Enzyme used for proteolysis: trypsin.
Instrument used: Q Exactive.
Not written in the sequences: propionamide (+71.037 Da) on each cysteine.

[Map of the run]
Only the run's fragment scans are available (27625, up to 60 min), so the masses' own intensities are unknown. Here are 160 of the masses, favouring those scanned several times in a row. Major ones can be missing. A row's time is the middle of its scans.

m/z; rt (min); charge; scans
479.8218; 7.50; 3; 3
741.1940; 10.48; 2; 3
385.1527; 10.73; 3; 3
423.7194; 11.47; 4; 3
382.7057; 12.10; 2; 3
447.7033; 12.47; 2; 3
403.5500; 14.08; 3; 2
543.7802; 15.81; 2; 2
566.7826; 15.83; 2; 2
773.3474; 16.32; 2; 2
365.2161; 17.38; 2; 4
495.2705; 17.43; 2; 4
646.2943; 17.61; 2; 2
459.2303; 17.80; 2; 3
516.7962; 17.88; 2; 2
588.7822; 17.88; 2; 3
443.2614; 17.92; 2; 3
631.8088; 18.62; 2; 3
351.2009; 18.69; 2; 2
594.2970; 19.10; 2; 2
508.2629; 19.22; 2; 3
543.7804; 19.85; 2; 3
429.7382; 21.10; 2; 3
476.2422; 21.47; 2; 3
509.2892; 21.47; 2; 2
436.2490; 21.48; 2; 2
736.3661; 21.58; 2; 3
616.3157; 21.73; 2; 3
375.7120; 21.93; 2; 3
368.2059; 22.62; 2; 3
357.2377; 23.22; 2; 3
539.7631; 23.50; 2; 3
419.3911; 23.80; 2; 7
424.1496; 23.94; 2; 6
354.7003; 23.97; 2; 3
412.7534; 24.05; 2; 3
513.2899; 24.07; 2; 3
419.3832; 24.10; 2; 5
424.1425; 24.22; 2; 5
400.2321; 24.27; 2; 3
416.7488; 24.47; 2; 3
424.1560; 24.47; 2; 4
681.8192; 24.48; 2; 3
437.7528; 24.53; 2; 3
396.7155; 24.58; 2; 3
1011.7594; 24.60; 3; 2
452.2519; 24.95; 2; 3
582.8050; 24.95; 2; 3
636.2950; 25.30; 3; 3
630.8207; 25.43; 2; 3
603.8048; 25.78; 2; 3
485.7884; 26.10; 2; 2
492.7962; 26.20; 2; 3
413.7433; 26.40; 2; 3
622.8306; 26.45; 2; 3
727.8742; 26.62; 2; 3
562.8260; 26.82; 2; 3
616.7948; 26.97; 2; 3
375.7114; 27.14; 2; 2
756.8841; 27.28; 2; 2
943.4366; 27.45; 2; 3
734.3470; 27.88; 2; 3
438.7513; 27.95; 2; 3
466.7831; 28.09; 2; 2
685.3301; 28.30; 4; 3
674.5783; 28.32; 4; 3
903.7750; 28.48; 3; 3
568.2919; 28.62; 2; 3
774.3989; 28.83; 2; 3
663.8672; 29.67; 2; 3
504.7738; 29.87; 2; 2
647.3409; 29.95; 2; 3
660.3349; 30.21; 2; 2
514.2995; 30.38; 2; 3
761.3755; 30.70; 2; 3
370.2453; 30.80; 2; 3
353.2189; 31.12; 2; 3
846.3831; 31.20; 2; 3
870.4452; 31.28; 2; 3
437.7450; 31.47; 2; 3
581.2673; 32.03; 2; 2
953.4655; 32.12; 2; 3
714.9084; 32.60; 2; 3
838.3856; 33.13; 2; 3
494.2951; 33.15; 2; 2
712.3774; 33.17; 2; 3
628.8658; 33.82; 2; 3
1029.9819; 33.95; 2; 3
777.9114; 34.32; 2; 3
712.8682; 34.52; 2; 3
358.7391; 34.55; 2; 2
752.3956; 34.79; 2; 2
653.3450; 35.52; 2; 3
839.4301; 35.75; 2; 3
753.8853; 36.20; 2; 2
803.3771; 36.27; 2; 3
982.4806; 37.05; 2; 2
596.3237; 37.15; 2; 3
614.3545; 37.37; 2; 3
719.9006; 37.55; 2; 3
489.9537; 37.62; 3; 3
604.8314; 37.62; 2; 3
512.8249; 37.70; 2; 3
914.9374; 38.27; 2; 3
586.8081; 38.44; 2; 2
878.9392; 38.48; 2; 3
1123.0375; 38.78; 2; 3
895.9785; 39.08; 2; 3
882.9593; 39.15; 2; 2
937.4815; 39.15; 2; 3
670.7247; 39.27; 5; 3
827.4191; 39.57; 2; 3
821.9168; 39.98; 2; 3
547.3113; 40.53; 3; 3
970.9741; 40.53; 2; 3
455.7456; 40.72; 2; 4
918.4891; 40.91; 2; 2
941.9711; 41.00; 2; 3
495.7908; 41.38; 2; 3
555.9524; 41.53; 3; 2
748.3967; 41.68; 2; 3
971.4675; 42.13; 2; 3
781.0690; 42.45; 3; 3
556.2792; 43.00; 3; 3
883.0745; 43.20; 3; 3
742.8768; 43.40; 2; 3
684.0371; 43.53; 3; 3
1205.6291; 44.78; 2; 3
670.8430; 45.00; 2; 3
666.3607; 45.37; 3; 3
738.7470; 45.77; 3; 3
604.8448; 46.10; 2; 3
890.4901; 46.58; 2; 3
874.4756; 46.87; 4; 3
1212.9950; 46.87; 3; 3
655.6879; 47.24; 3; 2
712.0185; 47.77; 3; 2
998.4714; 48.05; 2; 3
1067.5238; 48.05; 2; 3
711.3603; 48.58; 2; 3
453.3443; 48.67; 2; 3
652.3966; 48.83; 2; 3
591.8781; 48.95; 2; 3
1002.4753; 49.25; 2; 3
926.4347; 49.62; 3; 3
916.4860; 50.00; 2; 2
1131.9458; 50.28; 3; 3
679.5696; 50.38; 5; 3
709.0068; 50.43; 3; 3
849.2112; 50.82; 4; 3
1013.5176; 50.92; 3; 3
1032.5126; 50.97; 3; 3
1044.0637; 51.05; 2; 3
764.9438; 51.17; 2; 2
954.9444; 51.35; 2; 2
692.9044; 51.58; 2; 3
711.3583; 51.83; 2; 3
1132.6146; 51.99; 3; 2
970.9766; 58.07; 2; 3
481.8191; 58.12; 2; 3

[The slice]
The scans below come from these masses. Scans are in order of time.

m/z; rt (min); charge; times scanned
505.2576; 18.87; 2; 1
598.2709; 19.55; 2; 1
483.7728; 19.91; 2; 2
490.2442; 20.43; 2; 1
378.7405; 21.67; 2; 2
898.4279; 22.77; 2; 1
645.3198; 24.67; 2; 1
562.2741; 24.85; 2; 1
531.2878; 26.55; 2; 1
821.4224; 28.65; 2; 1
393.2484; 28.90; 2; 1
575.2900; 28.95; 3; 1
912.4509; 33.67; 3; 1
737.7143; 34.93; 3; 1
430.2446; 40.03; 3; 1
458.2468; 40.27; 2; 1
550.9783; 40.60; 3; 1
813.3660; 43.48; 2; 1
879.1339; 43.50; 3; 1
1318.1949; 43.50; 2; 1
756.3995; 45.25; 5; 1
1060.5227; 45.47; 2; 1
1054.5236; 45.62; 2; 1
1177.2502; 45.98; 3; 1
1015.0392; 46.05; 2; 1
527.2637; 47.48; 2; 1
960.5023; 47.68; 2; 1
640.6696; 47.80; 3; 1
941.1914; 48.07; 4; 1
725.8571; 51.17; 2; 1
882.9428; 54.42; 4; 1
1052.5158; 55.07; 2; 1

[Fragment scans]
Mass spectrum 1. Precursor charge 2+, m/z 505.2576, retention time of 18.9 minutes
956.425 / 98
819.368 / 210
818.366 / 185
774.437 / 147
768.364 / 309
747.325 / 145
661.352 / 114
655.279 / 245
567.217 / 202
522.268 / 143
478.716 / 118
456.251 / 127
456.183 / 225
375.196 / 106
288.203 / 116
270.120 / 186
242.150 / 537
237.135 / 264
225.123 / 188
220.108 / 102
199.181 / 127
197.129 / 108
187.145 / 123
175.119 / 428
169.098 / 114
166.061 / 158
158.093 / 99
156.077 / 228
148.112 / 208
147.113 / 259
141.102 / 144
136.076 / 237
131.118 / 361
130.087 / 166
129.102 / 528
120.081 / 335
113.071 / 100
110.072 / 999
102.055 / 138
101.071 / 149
Annotation: 156.077 -> y1 +H, 270.120 -> y2 +N, 456.183 -> y4 +GE, 655.279 -> y6 +AQ, 768.364 -> y7 +L, 242.150 -> b2 +IQ, 567.217 -> y5-17, 225.123 -> b2-17, 101.071 -> immonium Q, 102.055 -> immonium E, 110.072 -> immonium H
Candidates, best first:
  IQLAQGENH - 0.99

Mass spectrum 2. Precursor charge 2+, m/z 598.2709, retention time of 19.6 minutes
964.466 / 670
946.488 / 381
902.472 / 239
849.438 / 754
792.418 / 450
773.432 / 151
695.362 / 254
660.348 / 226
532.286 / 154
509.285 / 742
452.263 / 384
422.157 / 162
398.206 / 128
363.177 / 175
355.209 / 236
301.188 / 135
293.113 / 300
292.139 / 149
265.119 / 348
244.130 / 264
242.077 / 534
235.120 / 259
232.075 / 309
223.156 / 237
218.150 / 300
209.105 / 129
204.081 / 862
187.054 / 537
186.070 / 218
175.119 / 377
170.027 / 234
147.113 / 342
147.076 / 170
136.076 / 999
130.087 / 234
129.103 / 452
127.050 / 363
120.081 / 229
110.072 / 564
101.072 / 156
Annotation: 147.113 -> y1 +K, 218.150 -> y2 +A, 355.209 -> y3 +H, 452.263 -> y4 +P, 509.285 -> y5 +G, 695.362 -> y6 +W, 792.418 -> y7 +P, 849.438 -> y8 +G, 964.466 -> y9 +D, 232.075 -> b2 +GC, 129.103 -> y1-18, 130.087 -> y1-17, 204.081 -> a2, 209.105 -> int. HA, 235.120 -> int. PH, 292.139 -> int. GPH, 363.177 -> int. GPHA, 110.072 -> immonium H
Candidates, best first:
  GCDGPWGPHAK - 0.99

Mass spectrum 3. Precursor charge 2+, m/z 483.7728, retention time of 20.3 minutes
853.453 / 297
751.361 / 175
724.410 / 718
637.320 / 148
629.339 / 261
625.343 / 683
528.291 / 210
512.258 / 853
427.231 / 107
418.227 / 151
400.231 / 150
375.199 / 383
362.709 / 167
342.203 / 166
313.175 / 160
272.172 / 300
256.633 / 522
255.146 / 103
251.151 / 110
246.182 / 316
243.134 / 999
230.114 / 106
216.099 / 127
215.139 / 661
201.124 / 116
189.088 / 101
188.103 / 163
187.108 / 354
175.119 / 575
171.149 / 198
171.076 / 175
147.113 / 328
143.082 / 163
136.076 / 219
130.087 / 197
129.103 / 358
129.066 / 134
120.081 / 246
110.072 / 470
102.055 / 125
Annotation: 175.119 -> y1 +R, 375.199 -> y3 +AE, 512.258 -> y4 +H, 256.633 -> y4^2+, 625.343 -> y5 +L, 313.175 -> y5^2+, 724.410 -> y6 +V, 362.709 -> y6^2+, 853.453 -> y7 +E, 427.231 -> y7^2+, 243.134 -> b2 +LE, 342.203 -> b3 +V, 418.227 -> y7-18^2+, 215.139 -> a2, 251.151 -> int. LH, 102.055 -> immonium E, 110.072 -> immonium H
Candidates, best first:
  LEVLHAER - 0.75
  IEVLHAER - 0.20

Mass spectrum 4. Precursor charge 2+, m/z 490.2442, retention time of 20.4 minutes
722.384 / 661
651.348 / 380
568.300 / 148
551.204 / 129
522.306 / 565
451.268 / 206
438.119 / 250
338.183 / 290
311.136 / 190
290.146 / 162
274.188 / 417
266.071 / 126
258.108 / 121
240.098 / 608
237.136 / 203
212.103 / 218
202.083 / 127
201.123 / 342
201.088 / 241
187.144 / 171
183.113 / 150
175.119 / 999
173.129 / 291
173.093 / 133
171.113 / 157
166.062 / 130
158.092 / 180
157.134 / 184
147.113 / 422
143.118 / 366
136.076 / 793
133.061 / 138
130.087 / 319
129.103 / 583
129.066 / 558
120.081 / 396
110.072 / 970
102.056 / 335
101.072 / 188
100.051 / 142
Annotation: 175.119 -> y1 +R, 338.183 -> y2 +Y, 451.268 -> y3 +L, 522.306 -> y4 +A, 651.348 -> y5 +E, 722.384 -> y6 +A, 258.108 -> b2 +EQ, 158.092 -> y1-17, 240.098 -> b2-18, 311.136 -> b3-18, 102.056 -> a1, 173.093 -> int. AE-28, 201.088 -> int. AE, 101.072 -> immonium Q, 136.076 -> immonium Y
Candidates, best first:
  EQAEALYR - 0.90

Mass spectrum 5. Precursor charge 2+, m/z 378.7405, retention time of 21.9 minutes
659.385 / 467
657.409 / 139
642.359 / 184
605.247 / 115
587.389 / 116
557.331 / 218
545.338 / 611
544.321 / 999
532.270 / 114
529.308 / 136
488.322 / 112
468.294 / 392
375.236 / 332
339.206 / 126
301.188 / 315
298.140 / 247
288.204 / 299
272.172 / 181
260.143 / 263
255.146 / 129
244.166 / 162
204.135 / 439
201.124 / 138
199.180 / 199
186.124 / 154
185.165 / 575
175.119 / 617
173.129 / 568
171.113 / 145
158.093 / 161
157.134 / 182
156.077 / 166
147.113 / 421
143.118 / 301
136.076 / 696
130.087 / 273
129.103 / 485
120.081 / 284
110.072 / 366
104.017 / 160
Annotation: 175.119 -> y1 +R, 544.321 -> y5, 657.409 -> y6 +I, 158.093 -> y1-17, 185.165 -> a2
Candidates, best first:
  VIGLQAR - 0.35
  VIGVVNR - 0.35
  VLRPSGK - 0.10

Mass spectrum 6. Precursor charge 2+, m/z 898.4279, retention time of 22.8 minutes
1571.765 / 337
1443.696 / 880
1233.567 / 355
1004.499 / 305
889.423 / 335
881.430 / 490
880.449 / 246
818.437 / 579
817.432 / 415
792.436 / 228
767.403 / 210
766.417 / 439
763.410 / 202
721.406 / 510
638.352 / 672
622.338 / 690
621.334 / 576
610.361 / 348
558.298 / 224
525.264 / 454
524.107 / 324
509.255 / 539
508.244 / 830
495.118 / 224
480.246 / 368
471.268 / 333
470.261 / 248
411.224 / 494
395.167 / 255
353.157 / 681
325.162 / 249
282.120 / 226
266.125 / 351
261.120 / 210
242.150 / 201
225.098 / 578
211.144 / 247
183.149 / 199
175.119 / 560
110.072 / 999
Annotation: 175.119 -> y1 +R, 558.298 -> y5, 1004.499 -> y9, 1233.567 -> y12 +GGD, 1443.696 -> y14 +PL, 1571.765 -> y16 +GA, 225.098 -> b2 +HS, 282.120 -> b3 +G, 353.157 -> b4 +A, 325.162 -> a4, 889.423 -> parent-18^2+, 110.072 -> immonium H
Candidates, best first:
  HSGAPLGGDFANNPNTAR - 0.90

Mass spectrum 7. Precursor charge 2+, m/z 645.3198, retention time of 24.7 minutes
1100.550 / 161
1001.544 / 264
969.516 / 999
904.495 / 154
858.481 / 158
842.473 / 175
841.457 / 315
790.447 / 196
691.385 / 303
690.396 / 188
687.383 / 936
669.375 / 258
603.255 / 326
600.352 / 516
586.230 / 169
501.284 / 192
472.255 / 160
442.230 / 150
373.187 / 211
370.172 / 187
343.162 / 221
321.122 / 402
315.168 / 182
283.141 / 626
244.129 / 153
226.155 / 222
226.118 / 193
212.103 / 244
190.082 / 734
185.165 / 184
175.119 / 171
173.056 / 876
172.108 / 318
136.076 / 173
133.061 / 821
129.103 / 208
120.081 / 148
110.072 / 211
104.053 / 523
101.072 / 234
Annotation: no assignments
Candidates, best first: none found

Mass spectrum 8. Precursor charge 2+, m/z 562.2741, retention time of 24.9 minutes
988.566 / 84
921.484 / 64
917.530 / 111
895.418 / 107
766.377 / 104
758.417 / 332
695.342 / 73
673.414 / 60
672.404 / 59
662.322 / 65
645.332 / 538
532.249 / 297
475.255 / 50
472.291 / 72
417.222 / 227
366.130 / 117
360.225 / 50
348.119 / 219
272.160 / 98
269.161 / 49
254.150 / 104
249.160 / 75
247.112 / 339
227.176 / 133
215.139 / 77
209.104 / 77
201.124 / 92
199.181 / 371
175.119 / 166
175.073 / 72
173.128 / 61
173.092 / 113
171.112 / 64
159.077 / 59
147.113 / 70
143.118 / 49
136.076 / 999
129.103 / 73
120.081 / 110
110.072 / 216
Annotation: 175.119 -> y1 +R, 417.222 -> y3 +NQ, 532.249 -> y4 +D, 645.332 -> y5 +I, 758.417 -> y6 +L, 921.484 -> y7 +Y, 366.130 -> b3 +DSY, 348.119 -> b3-18, 175.073 -> a2, 199.181 -> int. LI-28, 227.176 -> int. LI, 136.076 -> immonium Y
Candidates, best first:
  DSYLIDNQR - 0.99

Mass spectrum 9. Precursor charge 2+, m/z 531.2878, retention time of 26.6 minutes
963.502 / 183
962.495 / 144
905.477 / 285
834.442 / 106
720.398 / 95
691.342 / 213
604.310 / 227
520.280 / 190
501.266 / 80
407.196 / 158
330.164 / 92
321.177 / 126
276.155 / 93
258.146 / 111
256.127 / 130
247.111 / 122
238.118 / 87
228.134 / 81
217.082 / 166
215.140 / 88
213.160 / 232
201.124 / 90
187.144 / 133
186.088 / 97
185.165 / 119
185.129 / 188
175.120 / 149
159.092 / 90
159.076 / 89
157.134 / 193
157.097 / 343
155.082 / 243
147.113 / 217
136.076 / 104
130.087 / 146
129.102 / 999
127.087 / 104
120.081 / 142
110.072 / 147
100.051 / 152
Annotation: 147.113 -> y1 +K, 276.155 -> y2 +E, 407.196 -> y3 +M, 520.280 -> y4 +L, 720.398 -> y6 +TV, 834.442 -> y7 +N, 905.477 -> y8 +A, 157.097 -> b2 +GV, 228.134 -> b3 +A, 130.087 -> y1-17, 258.146 -> y2-18, 129.102 -> a2, 185.165 -> int. VL-28, 186.088 -> int. AN, 201.124 -> int. TV, 213.160 -> int. VL
Candidates, best first:
  GVANTVLMEK - 0.99

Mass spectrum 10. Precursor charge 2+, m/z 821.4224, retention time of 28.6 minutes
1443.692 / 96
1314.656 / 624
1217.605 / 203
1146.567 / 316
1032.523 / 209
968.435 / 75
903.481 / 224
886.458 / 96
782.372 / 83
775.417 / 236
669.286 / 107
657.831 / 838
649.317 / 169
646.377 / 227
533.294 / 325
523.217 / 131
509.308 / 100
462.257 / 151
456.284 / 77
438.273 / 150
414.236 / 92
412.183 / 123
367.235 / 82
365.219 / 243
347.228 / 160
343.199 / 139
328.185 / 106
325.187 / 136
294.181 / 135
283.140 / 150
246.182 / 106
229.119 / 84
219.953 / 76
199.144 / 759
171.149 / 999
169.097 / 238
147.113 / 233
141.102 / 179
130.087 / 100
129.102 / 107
Annotation: 147.113 -> y1 +K, 246.182 -> y2 +V, 347.228 -> y3 +T, 462.257 -> y4 +D, 533.294 -> y5 +A, 646.377 -> y6 +I, 775.417 -> y7 +E, 903.481 -> y8 +Q, 1032.523 -> y9 +E, 1146.567 -> y10 +N, 1217.605 -> y11 +A, 1314.656 -> y12 +P, 657.831 -> y12^2+, 1443.692 -> y13 +E, 199.144 -> b2 +VV, 328.185 -> b3 +E, 129.102 -> y1-18, 130.087 -> y1-17, 886.458 -> y8-17, 649.317 -> y12-17^2+, 171.149 -> a2, 141.102 -> int. PA-28, 169.097 -> int. PA, 229.119 -> int. VE, 283.140 -> int. PAN, 412.183 -> int. EPAN, 669.286 -> int. PANEQE
Candidates, best first:
  VVEPANEQEIADTVK - 0.99

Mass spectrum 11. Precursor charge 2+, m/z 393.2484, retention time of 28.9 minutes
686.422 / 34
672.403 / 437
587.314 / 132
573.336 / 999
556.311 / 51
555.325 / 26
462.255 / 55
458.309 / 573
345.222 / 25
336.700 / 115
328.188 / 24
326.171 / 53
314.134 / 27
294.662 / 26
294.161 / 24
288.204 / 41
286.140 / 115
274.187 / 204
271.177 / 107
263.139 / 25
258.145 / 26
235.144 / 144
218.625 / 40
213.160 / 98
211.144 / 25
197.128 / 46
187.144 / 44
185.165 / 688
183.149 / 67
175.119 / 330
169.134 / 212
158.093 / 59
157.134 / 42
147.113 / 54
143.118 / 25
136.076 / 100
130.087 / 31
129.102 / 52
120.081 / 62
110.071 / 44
Annotation: 175.119 -> y1 +R, 288.204 -> y2 +L, 458.309 -> y4 +GL, 573.336 -> y5 +D, 672.403 -> y6 +V, 213.160 -> b2 +IV, 328.188 -> b3 +D, 158.093 -> y1-17, 271.177 -> y2-17, 555.325 -> y5-18, 556.311 -> y5-17, 185.165 -> a2, 286.140 -> int. DGL
Candidates, best first:
  IVDGLLR - 0.55
  IVDGLIR - 0.15

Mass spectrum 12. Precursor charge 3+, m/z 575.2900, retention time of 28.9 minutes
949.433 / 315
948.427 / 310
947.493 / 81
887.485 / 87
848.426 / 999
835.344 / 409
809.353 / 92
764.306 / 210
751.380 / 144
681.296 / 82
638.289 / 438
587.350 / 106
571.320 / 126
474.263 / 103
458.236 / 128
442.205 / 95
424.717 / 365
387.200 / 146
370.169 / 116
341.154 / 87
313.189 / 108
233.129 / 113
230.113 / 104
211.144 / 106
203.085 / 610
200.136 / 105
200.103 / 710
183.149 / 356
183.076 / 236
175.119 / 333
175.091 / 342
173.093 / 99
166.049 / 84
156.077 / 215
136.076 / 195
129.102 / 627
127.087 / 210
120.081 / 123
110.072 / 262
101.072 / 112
Annotation: 175.119 -> y1 +R, 474.263 -> y4 +AVE, 587.350 -> y5 +L, 887.485 -> y7 +YH, 200.136 -> b2 +AK, 101.072 -> immonium Q, 110.072 -> immonium H, 136.076 -> immonium Y
Candidates, best first:
  AKPYQDMYHLAVER via the M+3 peak - 0.65
  LTGLAKDSDTQQTMSK - 0.05

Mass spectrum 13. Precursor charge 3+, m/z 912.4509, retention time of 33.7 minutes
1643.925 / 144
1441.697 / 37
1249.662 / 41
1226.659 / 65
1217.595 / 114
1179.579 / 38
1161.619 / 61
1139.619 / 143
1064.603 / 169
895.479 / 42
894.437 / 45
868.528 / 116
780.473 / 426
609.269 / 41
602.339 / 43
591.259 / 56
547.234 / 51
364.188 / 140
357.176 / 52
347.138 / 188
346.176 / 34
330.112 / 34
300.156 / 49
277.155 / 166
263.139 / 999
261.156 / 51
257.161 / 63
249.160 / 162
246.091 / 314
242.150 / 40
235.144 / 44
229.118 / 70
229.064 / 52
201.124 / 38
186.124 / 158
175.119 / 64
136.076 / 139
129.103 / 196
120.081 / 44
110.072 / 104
Annotation: 175.119 -> y1 +R, 186.124 -> y3^2+ +PV, 780.473 -> y7, 1139.619 -> y10 +PFD, 1226.659 -> y11 +S, 277.155 -> b2 +IY, 257.161 -> y2-17, 249.160 -> a2, 110.072 -> immonium H, 120.081 -> immonium F, 136.076 -> immonium Y
Candidates, best first:
  IYIQNVDHCNTHSPFDPQIAPVR - 0.90

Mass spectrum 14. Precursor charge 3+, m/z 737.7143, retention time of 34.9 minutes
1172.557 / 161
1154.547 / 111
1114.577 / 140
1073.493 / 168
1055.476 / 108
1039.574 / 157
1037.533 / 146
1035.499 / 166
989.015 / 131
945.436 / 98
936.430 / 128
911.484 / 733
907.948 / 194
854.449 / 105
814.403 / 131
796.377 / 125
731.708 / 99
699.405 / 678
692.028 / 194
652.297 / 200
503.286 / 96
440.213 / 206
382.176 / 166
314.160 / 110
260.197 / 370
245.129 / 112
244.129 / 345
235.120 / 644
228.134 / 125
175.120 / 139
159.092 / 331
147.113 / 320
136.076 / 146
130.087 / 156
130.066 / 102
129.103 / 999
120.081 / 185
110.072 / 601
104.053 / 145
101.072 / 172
Annotation: 147.113 -> y1 +K, 260.197 -> y2 +I, 503.286 -> y4 +QD, 699.405 -> y6 +PV, 911.484 -> y8 +PD, 1039.574 -> y9 +K, 989.015 -> y17^2+, 1037.533 -> y18^2+ +P, 692.028 -> y18^3+, 235.120 -> b2 +HP, 945.436 -> b8, 1073.493 -> b9 +Q, 1172.557 -> b10 +V, 129.103 -> y1-18, 130.087 -> y1-17, 314.160 -> b3-18, 796.377 -> b7-18, 1055.476 -> b9-18, 1154.547 -> b10-18, 731.708 -> parent-18^3+, 228.134 -> int. QV, 245.129 -> int. PF, 382.176 -> int. FFS, 440.213 -> int. DPVQ, 652.297 -> int. PDPVQD, 101.072 -> immonium Q, 104.053 -> immonium M, 110.072 -> immonium H, 120.081 -> immonium F
Candidates, best first:
  HPPFFSTMQVKPDPVQDIK - 0.99

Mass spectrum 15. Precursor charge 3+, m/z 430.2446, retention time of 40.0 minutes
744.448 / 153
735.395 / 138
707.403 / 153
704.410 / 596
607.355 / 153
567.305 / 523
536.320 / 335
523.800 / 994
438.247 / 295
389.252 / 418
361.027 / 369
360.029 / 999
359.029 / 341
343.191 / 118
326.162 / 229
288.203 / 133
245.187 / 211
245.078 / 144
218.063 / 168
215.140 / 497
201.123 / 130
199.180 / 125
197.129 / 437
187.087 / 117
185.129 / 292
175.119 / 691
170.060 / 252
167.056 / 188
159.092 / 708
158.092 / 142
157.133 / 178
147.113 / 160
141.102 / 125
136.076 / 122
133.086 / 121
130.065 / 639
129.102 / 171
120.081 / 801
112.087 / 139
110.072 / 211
Annotation: 175.119 -> y1 +R, 288.203 -> y2 +L, 389.252 -> y3 +T, 536.320 -> y4 +F, 607.355 -> y5 +A, 704.410 -> y6 +P, 523.800 -> y8^2+ +WR, 158.092 -> y1-17, 567.305 -> b4-18, 735.395 -> b6-18, 215.140 -> a2, 343.191 -> int. WR, 112.087 -> immonium R-17, 120.081 -> immonium F, 159.092 -> immonium W
Candidates, best first:
  ELWRPAFTLR - 0.99

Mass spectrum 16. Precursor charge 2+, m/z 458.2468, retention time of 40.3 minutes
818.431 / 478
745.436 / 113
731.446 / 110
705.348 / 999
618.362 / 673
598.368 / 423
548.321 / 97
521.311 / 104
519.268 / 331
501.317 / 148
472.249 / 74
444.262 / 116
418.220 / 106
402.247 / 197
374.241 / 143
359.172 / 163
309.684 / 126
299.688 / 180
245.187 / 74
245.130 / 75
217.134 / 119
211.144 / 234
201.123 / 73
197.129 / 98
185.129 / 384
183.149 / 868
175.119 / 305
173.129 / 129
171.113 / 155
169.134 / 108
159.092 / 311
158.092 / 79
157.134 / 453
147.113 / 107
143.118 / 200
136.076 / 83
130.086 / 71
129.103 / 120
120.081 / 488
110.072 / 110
Annotation: 175.119 -> y1 +R, 418.220 -> y3 +GW, 519.268 -> y4 +T, 705.348 -> y5 +W, 818.431 -> y6 +L, 211.144 -> b2 +PL, 158.092 -> y1-17, 183.149 -> a2, 159.092 -> immonium W
Candidates, best first:
  PLWTGWR - 0.99

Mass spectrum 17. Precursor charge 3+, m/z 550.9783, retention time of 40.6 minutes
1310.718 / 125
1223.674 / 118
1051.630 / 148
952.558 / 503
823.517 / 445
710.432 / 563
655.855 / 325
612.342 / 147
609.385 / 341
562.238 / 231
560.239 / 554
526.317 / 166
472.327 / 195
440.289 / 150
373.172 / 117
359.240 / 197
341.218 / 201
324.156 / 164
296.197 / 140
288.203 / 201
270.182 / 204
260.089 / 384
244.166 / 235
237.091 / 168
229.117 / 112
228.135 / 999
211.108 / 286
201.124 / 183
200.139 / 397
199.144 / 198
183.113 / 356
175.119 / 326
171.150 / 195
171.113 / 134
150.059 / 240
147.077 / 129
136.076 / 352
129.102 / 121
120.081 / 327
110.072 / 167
Annotation: 175.119 -> y1 +R, 288.203 -> y2 +I, 359.240 -> y3 +A, 472.327 -> y4 +L, 609.385 -> y5 +H, 710.432 -> y6 +T, 823.517 -> y7 +L, 952.558 -> y8 +E, 1051.630 -> y9 +V, 526.317 -> y9^2+, 1223.674 -> y11 +GD, 612.342 -> y11^2+, 1310.718 -> y12 +S, 655.855 -> y12^2+, 228.135 -> b2 +LN, 341.218 -> b3 +I, 211.108 -> b2-17, 200.139 -> a2, 183.113 -> int. IS-18, 201.124 -> int. IS, 229.117 -> int. VE, 260.089 -> int. SGD, 373.172 -> int. ISGD, 110.072 -> immonium H
Candidates, best first:
  LNISGDVELTHLAIR - 0.99

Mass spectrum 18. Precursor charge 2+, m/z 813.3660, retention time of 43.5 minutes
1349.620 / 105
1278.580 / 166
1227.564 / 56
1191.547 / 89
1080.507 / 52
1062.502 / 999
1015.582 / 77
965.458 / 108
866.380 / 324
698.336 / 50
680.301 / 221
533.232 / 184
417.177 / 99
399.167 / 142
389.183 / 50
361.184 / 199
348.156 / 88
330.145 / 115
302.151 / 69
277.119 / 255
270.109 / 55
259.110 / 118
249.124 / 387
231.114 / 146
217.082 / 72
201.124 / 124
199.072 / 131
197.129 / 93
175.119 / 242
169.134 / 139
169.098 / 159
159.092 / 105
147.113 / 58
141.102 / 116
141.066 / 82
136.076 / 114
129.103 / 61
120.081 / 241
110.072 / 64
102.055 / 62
Annotation: 175.119 -> y1 +R, 361.184 -> y3 +AD, 533.232 -> y5 +GD, 680.301 -> y6 +F, 866.380 -> y7 +W, 965.458 -> y8 +V, 1062.502 -> y9 +P, 1191.547 -> y10 +E, 1278.580 -> y11 +S, 1349.620 -> y12 +A, 277.119 -> b2 +EF, 348.156 -> b3 +A, 259.110 -> b2-18, 330.145 -> b3-18, 417.177 -> b4-18, 102.055 -> a1, 249.124 -> a2, 169.134 -> int. PV-28, 197.129 -> int. PV, 199.072 -> int. SE-18, 217.082 -> int. SE, 120.081 -> immonium F, 159.092 -> immonium W
Candidates, best first:
  EFASEPVWFGDADR - 0.99

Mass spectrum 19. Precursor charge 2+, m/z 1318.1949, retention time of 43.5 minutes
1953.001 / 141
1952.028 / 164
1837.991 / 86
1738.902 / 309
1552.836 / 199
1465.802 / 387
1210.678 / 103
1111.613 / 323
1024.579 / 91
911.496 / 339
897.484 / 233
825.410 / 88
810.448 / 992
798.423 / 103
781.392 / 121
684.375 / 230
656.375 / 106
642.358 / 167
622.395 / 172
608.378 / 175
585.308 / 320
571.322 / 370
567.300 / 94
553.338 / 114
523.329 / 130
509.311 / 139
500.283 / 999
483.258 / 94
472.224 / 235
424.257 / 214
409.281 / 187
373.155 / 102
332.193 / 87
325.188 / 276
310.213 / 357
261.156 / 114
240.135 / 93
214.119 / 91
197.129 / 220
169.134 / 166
Annotation: 261.156 -> y2 +NK, 332.193 -> y3 +A, 500.283 -> y5 +PA, 571.322 -> y6 +A, 642.358 -> y7 +A, 810.448 -> y9 +PA, 911.496 -> y10 +T, 1024.579 -> y11 +L, 1111.613 -> y12 +S, 1210.678 -> y13 +V, 1465.802 -> y16 +PSA, 1552.836 -> y17 +S, 1738.902 -> y19 +GE, 1952.028 -> y21 +NV, 373.155 -> b4, 472.224 -> b5 +V, 585.308 -> b6 +L, 684.375 -> b7 +V, 798.423 -> b8 +N, 897.484 -> b9 +V, 483.258 -> y5-17, 567.300 -> b6-18, 781.392 -> b8-17, 169.134 -> int. PV-28, 197.129 -> int. PV, 214.119 -> int. VN, 240.135 -> int. PAA, 310.213 -> int. PVL, 409.281 -> int. PVLV, 622.395 -> int. PVLVNV
Candidates, best first:
  SGMPVLVNVGESPSAVSLTPAAAPAANK - 0.99

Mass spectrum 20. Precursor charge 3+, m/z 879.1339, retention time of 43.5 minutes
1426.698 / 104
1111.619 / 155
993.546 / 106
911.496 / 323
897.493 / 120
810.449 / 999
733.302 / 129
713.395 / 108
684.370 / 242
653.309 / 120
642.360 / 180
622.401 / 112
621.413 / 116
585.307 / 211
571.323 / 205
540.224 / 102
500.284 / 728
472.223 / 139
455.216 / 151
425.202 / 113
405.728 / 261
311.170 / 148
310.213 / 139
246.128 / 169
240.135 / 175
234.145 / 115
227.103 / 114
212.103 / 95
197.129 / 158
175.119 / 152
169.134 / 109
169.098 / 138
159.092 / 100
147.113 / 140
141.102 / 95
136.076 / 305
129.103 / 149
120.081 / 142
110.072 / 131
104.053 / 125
Same neutral mass as scan 19, in a different charge state and at about the same time. Shared peaks include scan 19's b7, b9, y5, y6, y7, y9, y10 and y12.
Annotation: 147.113 -> y1 +K, 500.284 -> y5, 571.323 -> y6 +A, 642.360 -> y7 +A, 713.395 -> y8 +A, 810.449 -> y9 +P, 405.728 -> y9^2+, 911.496 -> y10 +T, 1111.619 -> y12 +SL, 472.223 -> b5, 585.307 -> b6 +L, 684.370 -> b7 +V, 897.493 -> b9 +NV, 129.103 -> y1-18, 141.102 -> int. PA-28, 169.098 -> int. PA, 169.134 -> int. PV-28, 197.129 -> int. PV, 240.135 -> int. PAA, 310.213 -> int. PVL, 311.170 -> int. PAAA, 104.053 -> immonium M
Candidates, best first:
  SGMPVLVNVGESPSAVSLTPAAAPAANK - 0.90

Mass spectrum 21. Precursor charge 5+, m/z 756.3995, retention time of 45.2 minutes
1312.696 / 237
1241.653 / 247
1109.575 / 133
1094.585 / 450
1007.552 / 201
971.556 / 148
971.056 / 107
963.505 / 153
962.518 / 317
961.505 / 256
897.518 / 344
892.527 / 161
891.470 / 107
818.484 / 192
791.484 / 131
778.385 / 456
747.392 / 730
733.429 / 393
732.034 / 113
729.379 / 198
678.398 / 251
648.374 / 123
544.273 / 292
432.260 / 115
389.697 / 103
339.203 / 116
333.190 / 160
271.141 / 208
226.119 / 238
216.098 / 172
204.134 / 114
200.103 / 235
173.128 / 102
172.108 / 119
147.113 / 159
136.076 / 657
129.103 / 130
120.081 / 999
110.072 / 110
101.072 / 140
Annotation: 147.113 -> y1 +K, 648.374 -> y12^2+, 733.429 -> y14^2+ +GI, 818.484 -> y16^2+ +GL, 897.518 -> y18^2+ +GT, 971.056 -> y19^2+ +F, 891.470 -> b9, 129.103 -> y1-18, 216.098 -> int. GTG, 339.203 -> int. PQL, 101.072 -> immonium Q, 110.072 -> immonium H, 120.081 -> immonium F, 136.076 -> immonium Y, 971.556 -> y19^2+ isotope
Candidates, best first:
  NNPQLAPVGEHVTDAQYFGTGLGIAVRPDNQALLAK via the M+3 peak - 0.45
  N(deam)NPQLAPVGEHVTDAQYFGTGLGIAVRPDNQALLAK via the M+2 peak - 0.05

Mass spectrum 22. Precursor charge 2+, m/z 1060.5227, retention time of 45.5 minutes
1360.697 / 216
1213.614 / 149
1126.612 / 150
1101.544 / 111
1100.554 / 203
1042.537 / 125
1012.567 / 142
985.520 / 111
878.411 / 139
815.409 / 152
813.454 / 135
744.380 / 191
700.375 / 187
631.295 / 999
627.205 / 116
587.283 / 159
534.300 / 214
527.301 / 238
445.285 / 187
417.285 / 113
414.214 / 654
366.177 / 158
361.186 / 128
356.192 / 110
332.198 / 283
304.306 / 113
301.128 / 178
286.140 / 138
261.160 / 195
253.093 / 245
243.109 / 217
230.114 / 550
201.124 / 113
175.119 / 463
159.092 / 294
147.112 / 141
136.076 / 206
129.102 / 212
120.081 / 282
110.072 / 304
Annotation: 147.112 -> y1 +K, 631.295 -> y5, 744.380 -> y6 +L, 815.409 -> y7 +A, 985.520 -> y9 +GL, 1100.554 -> y10 +D, 1213.614 -> y11 +I, 1360.697 -> y12 +F, 286.140 -> b3 +VDA, 129.102 -> y1-18, 332.198 -> int. AFI, 120.081 -> immonium F
Candidates, best first:
  VDAAGM(ox)QAFIDGLALPEEEK - 0.90

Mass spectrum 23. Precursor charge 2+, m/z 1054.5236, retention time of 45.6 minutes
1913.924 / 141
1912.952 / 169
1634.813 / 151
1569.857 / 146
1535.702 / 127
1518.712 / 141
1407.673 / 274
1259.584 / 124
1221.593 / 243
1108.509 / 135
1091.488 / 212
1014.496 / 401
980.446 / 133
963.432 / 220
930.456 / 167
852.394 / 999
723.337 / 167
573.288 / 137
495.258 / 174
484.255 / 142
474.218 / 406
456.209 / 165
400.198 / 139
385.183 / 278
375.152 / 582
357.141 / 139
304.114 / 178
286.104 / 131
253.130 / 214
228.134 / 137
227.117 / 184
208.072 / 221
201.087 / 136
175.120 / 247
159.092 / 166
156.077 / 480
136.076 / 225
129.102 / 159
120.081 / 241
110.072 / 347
Annotation: 495.258 -> y4, 852.394 -> y7 +PEM, 980.446 -> y8 +Q, 1108.509 -> y9 +Q, 1221.593 -> y10 +L, 1407.673 -> y11 +W, 1634.813 -> y13 +VQ, 304.114 -> b3 +SSE, 375.152 -> b4 +A, 474.218 -> b5 +V, 573.288 -> b6 +V, 129.102 -> y1-18, 963.432 -> y8-17, 1091.488 -> y9-17, 1518.712 -> y12-17, 286.104 -> b3-18, 357.141 -> b4-18, 456.209 -> b5-18, 201.087 -> int. EA, 228.134 -> int. VQ, 136.076 -> immonium Y, 159.092 -> immonium W
Candidates, best first:
  SSEAVVQWLQQPEMYQGK - 0.90

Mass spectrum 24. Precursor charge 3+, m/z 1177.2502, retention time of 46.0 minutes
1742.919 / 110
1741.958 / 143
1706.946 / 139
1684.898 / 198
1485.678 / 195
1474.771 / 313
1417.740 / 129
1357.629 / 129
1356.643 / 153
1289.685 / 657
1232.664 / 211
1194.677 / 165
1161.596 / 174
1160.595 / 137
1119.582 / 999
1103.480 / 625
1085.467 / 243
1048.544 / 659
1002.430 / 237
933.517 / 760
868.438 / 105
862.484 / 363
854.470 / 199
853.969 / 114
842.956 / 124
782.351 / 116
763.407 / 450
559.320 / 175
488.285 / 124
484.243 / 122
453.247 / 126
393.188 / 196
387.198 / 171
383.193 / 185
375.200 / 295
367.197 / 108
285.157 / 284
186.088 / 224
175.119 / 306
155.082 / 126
Annotation: 175.119 -> y1 +R, 375.200 -> y3 +AE, 488.285 -> y4 +I, 559.320 -> y5 +A, 763.407 -> y7 +GF, 862.484 -> y8 +V, 933.517 -> y9 +A, 1048.544 -> y10 +N(deam), 1119.582 -> y11 +A, 1232.664 -> y12 +I, 1289.685 -> y13 +G, 1417.740 -> y14 +Q, 1474.771 -> y15 +G, 1684.898 -> y17 +PL, 842.956 -> y17^2+, 393.188 -> b4, 782.351 -> b7 +PEY, 1002.430 -> b9 +GY, 1103.480 -> b10 +T, 1356.643 -> b13 +PGV, 1485.678 -> b14 +E, 1085.467 -> b10-18, 155.082 -> int. PG, 186.088 -> int. GQ, 383.193 -> int. PGVE, 453.247 -> int. PLGQG, 484.243 -> int. PGVET
Candidates, best first:
  TPGHPEYGYTPGVETTTGPLGQGIAN(deam)AVGFAIAER - 0.99

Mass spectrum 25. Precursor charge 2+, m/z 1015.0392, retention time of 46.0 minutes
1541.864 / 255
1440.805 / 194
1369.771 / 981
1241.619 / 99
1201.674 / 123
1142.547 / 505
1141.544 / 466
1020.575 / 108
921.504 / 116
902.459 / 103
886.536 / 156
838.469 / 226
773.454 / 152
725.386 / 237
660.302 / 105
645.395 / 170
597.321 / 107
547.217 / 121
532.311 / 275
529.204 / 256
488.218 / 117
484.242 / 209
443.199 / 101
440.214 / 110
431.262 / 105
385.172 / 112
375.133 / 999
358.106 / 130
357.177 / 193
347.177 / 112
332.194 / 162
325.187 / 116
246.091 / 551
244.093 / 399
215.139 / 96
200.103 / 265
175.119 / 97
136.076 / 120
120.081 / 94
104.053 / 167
Annotation: 332.194 -> y3 +QGK, 431.262 -> y4 +V, 532.311 -> y5 +T, 645.395 -> y6 +I, 773.454 -> y7 +Q, 886.536 -> y8 +I, 1201.674 -> y11 +SEV, 1369.771 -> y13 +PA, 1440.805 -> y14 +A, 1541.864 -> y15 +T, 246.091 -> b2 +MN, 375.133 -> b3 +E, 488.218 -> b4 +I, 660.302 -> b6 +TA, 358.106 -> b3-17, 215.139 -> int. IT, 244.093 -> int. NE, 357.177 -> int. NEI, 385.172 -> int. PASE, 484.242 -> int. PASEV, 597.321 -> int. PASEVI, 104.053 -> immonium M
Candidates, best first:
  MNEITAPASEVIQITVQGK - 0.99

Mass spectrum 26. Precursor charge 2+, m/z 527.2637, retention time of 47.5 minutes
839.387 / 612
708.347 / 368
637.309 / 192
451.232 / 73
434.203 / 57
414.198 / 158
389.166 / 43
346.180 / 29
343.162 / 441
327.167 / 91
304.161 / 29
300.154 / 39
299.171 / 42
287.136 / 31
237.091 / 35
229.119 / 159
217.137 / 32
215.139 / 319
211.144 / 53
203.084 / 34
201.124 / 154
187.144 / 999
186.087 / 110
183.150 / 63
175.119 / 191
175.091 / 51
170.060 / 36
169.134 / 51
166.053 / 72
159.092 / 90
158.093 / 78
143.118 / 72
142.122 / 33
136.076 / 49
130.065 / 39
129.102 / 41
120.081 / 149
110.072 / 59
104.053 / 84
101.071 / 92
Annotation: 175.119 -> y1 +R, 304.161 -> y2 +E, 451.232 -> y3 +F, 637.309 -> y4 +W, 708.347 -> y5 +A, 839.387 -> y6 +M, 215.139 -> b2 +TL, 346.180 -> b3 +M, 158.093 -> y1-17, 287.136 -> y2-17, 434.203 -> y3-17, 187.144 -> a2, 175.091 -> int. MA-28, 203.084 -> int. MA, 389.166 -> int. MAW, 104.053 -> immonium M, 120.081 -> immonium F, 159.092 -> immonium W
Candidates, best first:
  TLMAWFER - 0.99

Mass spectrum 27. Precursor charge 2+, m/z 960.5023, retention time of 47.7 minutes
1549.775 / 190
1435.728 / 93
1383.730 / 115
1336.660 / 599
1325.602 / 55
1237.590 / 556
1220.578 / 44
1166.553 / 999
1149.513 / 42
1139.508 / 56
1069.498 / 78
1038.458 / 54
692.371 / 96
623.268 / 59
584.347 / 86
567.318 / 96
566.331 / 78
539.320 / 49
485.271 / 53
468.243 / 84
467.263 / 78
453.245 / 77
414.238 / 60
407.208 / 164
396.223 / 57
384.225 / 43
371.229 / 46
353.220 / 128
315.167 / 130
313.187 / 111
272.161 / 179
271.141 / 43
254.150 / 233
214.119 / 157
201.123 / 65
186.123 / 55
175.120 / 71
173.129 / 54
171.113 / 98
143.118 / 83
Annotation: 175.120 -> y1 +R, 407.208 -> y3 +MT, 1069.498 -> y9, 1166.553 -> y10 +P, 1237.590 -> y11 +A, 1336.660 -> y12 +V, 1435.728 -> y13 +V, 1549.775 -> y14 +N, 171.113 -> b2 +GI, 272.161 -> b3 +T, 371.229 -> b4 +V, 485.271 -> b5 +N, 584.347 -> b6 +V, 254.150 -> b3-18, 353.220 -> b4-18, 467.263 -> b5-18, 468.243 -> b5-17, 566.331 -> b6-18, 567.318 -> b6-17, 143.118 -> a2, 173.129 -> int. TV-28, 186.123 -> int. VN-28, 201.123 -> int. TV, 214.119 -> int. VN, 313.187 -> int. VNV, 315.167 -> int. TVN, 384.225 -> int. NVVA, 414.238 -> int. TVNV
Candidates, best first:
  GITVNVVAPGFIETDMTR - 0.99

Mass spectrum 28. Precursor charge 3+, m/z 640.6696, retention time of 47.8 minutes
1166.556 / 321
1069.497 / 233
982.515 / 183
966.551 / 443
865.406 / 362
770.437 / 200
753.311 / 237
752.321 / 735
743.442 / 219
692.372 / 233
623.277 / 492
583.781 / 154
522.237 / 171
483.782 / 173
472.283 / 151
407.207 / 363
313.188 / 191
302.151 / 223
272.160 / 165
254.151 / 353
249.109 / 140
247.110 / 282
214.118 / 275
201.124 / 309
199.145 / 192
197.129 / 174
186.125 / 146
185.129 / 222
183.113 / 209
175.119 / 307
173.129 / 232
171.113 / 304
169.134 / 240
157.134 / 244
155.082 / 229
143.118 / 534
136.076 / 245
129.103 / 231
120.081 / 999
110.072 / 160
Same neutral mass as scan 27, in a different charge state and at about the same time. Recurring here: scan 27's b2, b3, y1, y3, y9 and y10.
Annotation: 175.119 -> y1 +R, 407.207 -> y3 +MT, 522.237 -> y4 +D, 623.277 -> y5 +T, 752.321 -> y6 +E, 865.406 -> y7 +I, 1069.497 -> y9 +GF, 1166.556 -> y10 +P, 583.781 -> y10^2+, 171.113 -> b2 +GI, 272.160 -> b3 +T, 254.151 -> b3-18, 143.118 -> a2, 155.082 -> int. PG, 173.129 -> int. TV-28, 183.113 -> int. TV-18, 186.125 -> int. VN-28, 199.145 -> int. VV, 201.124 -> int. TV, 214.118 -> int. VN, 302.151 -> int. PGF, 313.188 -> int. VNV, 120.081 -> immonium F
Candidates, best first:
  GITVNVVAPGFIETDMTR - 0.99

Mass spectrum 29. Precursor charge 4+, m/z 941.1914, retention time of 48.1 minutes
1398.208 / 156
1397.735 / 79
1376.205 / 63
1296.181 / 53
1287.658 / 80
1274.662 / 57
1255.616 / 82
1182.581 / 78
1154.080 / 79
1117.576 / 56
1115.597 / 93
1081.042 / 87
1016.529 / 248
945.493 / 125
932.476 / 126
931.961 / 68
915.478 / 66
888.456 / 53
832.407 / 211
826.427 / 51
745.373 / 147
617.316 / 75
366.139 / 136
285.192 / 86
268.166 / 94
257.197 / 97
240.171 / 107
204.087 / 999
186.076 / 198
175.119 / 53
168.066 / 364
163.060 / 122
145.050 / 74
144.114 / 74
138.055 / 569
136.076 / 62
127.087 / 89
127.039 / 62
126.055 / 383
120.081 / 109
Annotation: no assignments
Candidates, best first: not identified

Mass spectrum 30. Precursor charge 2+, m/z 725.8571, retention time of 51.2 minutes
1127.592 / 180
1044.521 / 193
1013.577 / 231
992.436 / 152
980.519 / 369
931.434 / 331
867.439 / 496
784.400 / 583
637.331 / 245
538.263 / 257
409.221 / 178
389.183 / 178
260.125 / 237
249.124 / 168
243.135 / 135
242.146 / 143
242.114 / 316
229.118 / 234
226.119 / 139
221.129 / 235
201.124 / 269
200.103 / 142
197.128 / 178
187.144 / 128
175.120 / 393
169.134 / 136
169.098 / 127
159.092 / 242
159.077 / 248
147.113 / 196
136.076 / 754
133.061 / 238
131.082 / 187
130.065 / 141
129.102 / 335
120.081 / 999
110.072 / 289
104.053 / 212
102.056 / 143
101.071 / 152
Annotation: 175.120 -> y1 +R, 409.221 -> y3 +YA, 538.263 -> y4 +E, 637.331 -> y5 +V, 784.400 -> y6 +F, 931.434 -> y7 +M(ox), 1044.521 -> y8 +L, 159.077 -> b2 +SA, 260.125 -> b3 +T, 867.439 -> y7-64, 980.519 -> y8-64, 1127.592 -> y9-64, 242.114 -> b3-18, 389.183 -> b4-18, 131.082 -> a2, 201.124 -> int. VE-28, 221.129 -> int. TF-28, 229.118 -> int. VE, 249.124 -> int. TF, 102.056 -> immonium E, 104.053 -> immonium M, 120.081 -> immonium F, 136.076 -> immonium Y
Candidates, best first:
  SATFLM(ox)FVEYAR - 0.99

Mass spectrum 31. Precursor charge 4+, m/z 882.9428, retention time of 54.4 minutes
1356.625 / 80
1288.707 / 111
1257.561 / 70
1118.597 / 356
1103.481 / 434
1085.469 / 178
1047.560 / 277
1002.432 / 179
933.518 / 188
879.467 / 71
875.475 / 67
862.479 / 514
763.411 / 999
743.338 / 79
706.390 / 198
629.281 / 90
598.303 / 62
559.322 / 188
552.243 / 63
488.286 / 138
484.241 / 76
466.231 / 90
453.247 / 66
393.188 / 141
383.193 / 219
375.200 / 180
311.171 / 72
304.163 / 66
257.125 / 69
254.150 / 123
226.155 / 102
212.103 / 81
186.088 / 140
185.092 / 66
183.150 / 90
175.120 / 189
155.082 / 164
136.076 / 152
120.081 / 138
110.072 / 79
Against scan 24, this peptide measures about 0.99 Da lighter. Shared peaks include scan 24's b13, y1, y3, y4, y5, y7, y8 and y9. Moved by the same mass: that scan's y10 to 1047.560, y11 to 1118.597, y13 to 1288.707.
Annotation: 175.120 -> y1 +R, 304.163 -> y2 +E, 375.200 -> y3 +A, 488.286 -> y4 +I, 559.322 -> y5 +A, 706.390 -> y6 +F, 763.411 -> y7 +G, 862.479 -> y8 +V, 933.518 -> y9 +A, 1047.560 -> y10 +N, 1118.597 -> y11 +A, 1288.707 -> y13 +GI, 393.188 -> b4, 1002.432 -> b9, 1103.481 -> b10 +T, 552.243 -> b10^2+, 1257.561 -> b12 +PG, 629.281 -> b12^2+, 1356.625 -> b13 +V, 743.338 -> b14^2+ +E, 1085.469 -> b10-18, 155.082 -> int. PG, 186.088 -> int. GQ, 254.150 -> int. PGV, 257.125 -> int. ANA, 383.193 -> int. PGVE, 453.247 -> int. PLGQG, 484.241 -> int. PGVET, 110.072 -> immonium H, 120.081 -> immonium F, 136.076 -> immonium Y
Candidates, best first:
  TPGHPEYGYTPGVETTTGPLGQGIANAVGFAIAER - 0.99

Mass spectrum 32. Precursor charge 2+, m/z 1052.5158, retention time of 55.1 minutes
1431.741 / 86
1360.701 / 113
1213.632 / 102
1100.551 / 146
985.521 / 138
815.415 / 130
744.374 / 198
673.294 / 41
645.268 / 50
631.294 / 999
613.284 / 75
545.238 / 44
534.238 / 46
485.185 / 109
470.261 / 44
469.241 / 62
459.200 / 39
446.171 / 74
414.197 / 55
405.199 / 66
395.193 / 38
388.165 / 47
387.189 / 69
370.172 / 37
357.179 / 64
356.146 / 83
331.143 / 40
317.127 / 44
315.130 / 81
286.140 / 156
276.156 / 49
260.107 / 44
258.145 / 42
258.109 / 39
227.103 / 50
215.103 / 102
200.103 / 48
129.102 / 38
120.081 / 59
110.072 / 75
Compared with scan 22, the neutral mass is about 16.01 Da lighter. Recurring here: that scan's b3, y5, y6, y7, y9, y10, y11 and y12.
Annotation: 276.156 -> y2 +EK, 405.199 -> y3 +E, 534.238 -> y4 +E, 631.294 -> y5 +P, 744.374 -> y6 +L, 815.415 -> y7 +A, 985.521 -> y9 +GL, 1100.551 -> y10 +D, 1213.632 -> y11 +I, 1360.701 -> y12 +F, 1431.741 -> y13 +A, 215.103 -> b2 +VD, 286.140 -> b3 +A, 357.179 -> b4 +A, 414.197 -> b5 +G, 545.238 -> b6 +M, 673.294 -> b7 +Q, 129.102 -> y1-18, 387.189 -> y3-18, 613.284 -> y5-18, 258.145 -> a3, 200.103 -> int. QA, 227.103 -> int. PE, 258.109 -> int. DAA, 260.107 -> int. MQ, 315.130 -> int. DAAG, 317.127 -> int. GMQ, 331.143 -> int. MQA, 356.146 -> int. PEE, 388.165 -> int. AGMQ, 485.185 -> int. PEEE, 120.081 -> immonium F
Candidates, best first:
  VDAAGMQAFIDGLALPEEEK - 0.99

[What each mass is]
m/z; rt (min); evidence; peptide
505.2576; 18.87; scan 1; IQLAQGENH
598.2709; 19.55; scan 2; GCDGPWGPHAK
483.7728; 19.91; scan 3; LEVLHAER (I or L uncertain)
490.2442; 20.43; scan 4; EQAEALYR
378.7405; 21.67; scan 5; VIGLQAR (only a guess)
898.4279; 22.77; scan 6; HSGAPLGGDFANNPNTAR
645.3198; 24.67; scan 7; unknown
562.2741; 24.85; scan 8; DSYLIDNQR
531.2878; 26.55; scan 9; GVANTVLMEK
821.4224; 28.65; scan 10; VVEPANEQEIADTVK
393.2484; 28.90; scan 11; IVDGLLR (uncertain)
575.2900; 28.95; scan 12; AKPYQDMYHLAVER via the M+3 peak (uncertain)
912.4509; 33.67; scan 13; IYIQNVDHCNTHSPFDPQIAPVR
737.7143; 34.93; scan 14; HPPFFSTMQVKPDPVQDIK
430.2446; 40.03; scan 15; ELWRPAFTLR
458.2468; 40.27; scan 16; PLWTGWR
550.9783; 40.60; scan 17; LNISGDVELTHLAIR
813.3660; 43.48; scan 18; EFASEPVWFGDADR
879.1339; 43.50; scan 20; SGMPVLVNVGESPSAVSLTPAAAPAANK
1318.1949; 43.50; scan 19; SGMPVLVNVGESPSAVSLTPAAAPAANK
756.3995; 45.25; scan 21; NNPQLAPVGEHVTDAQYFGTGLGIAVRPDNQALLAK via the M+3 peak (only a guess)
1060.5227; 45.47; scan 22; VDAAGM(ox)QAFIDGLALPEEEK
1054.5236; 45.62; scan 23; SSEAVVQWLQQPEMYQGK
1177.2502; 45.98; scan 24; TPGHPEYGYTPGVETTTGPLGQGIAN(deam)AVGFAIAER
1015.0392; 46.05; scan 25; MNEITAPASEVIQITVQGK
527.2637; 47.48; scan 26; TLMAWFER
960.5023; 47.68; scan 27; GITVNVVAPGFIETDMTR
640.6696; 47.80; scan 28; GITVNVVAPGFIETDMTR
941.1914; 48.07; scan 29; unknown
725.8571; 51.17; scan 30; SATFLM(ox)FVEYAR
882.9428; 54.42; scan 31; TPGHPEYGYTPGVETTTGPLGQGIANAVGFAIAER
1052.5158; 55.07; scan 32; VDAAGMQAFIDGLALPEEEK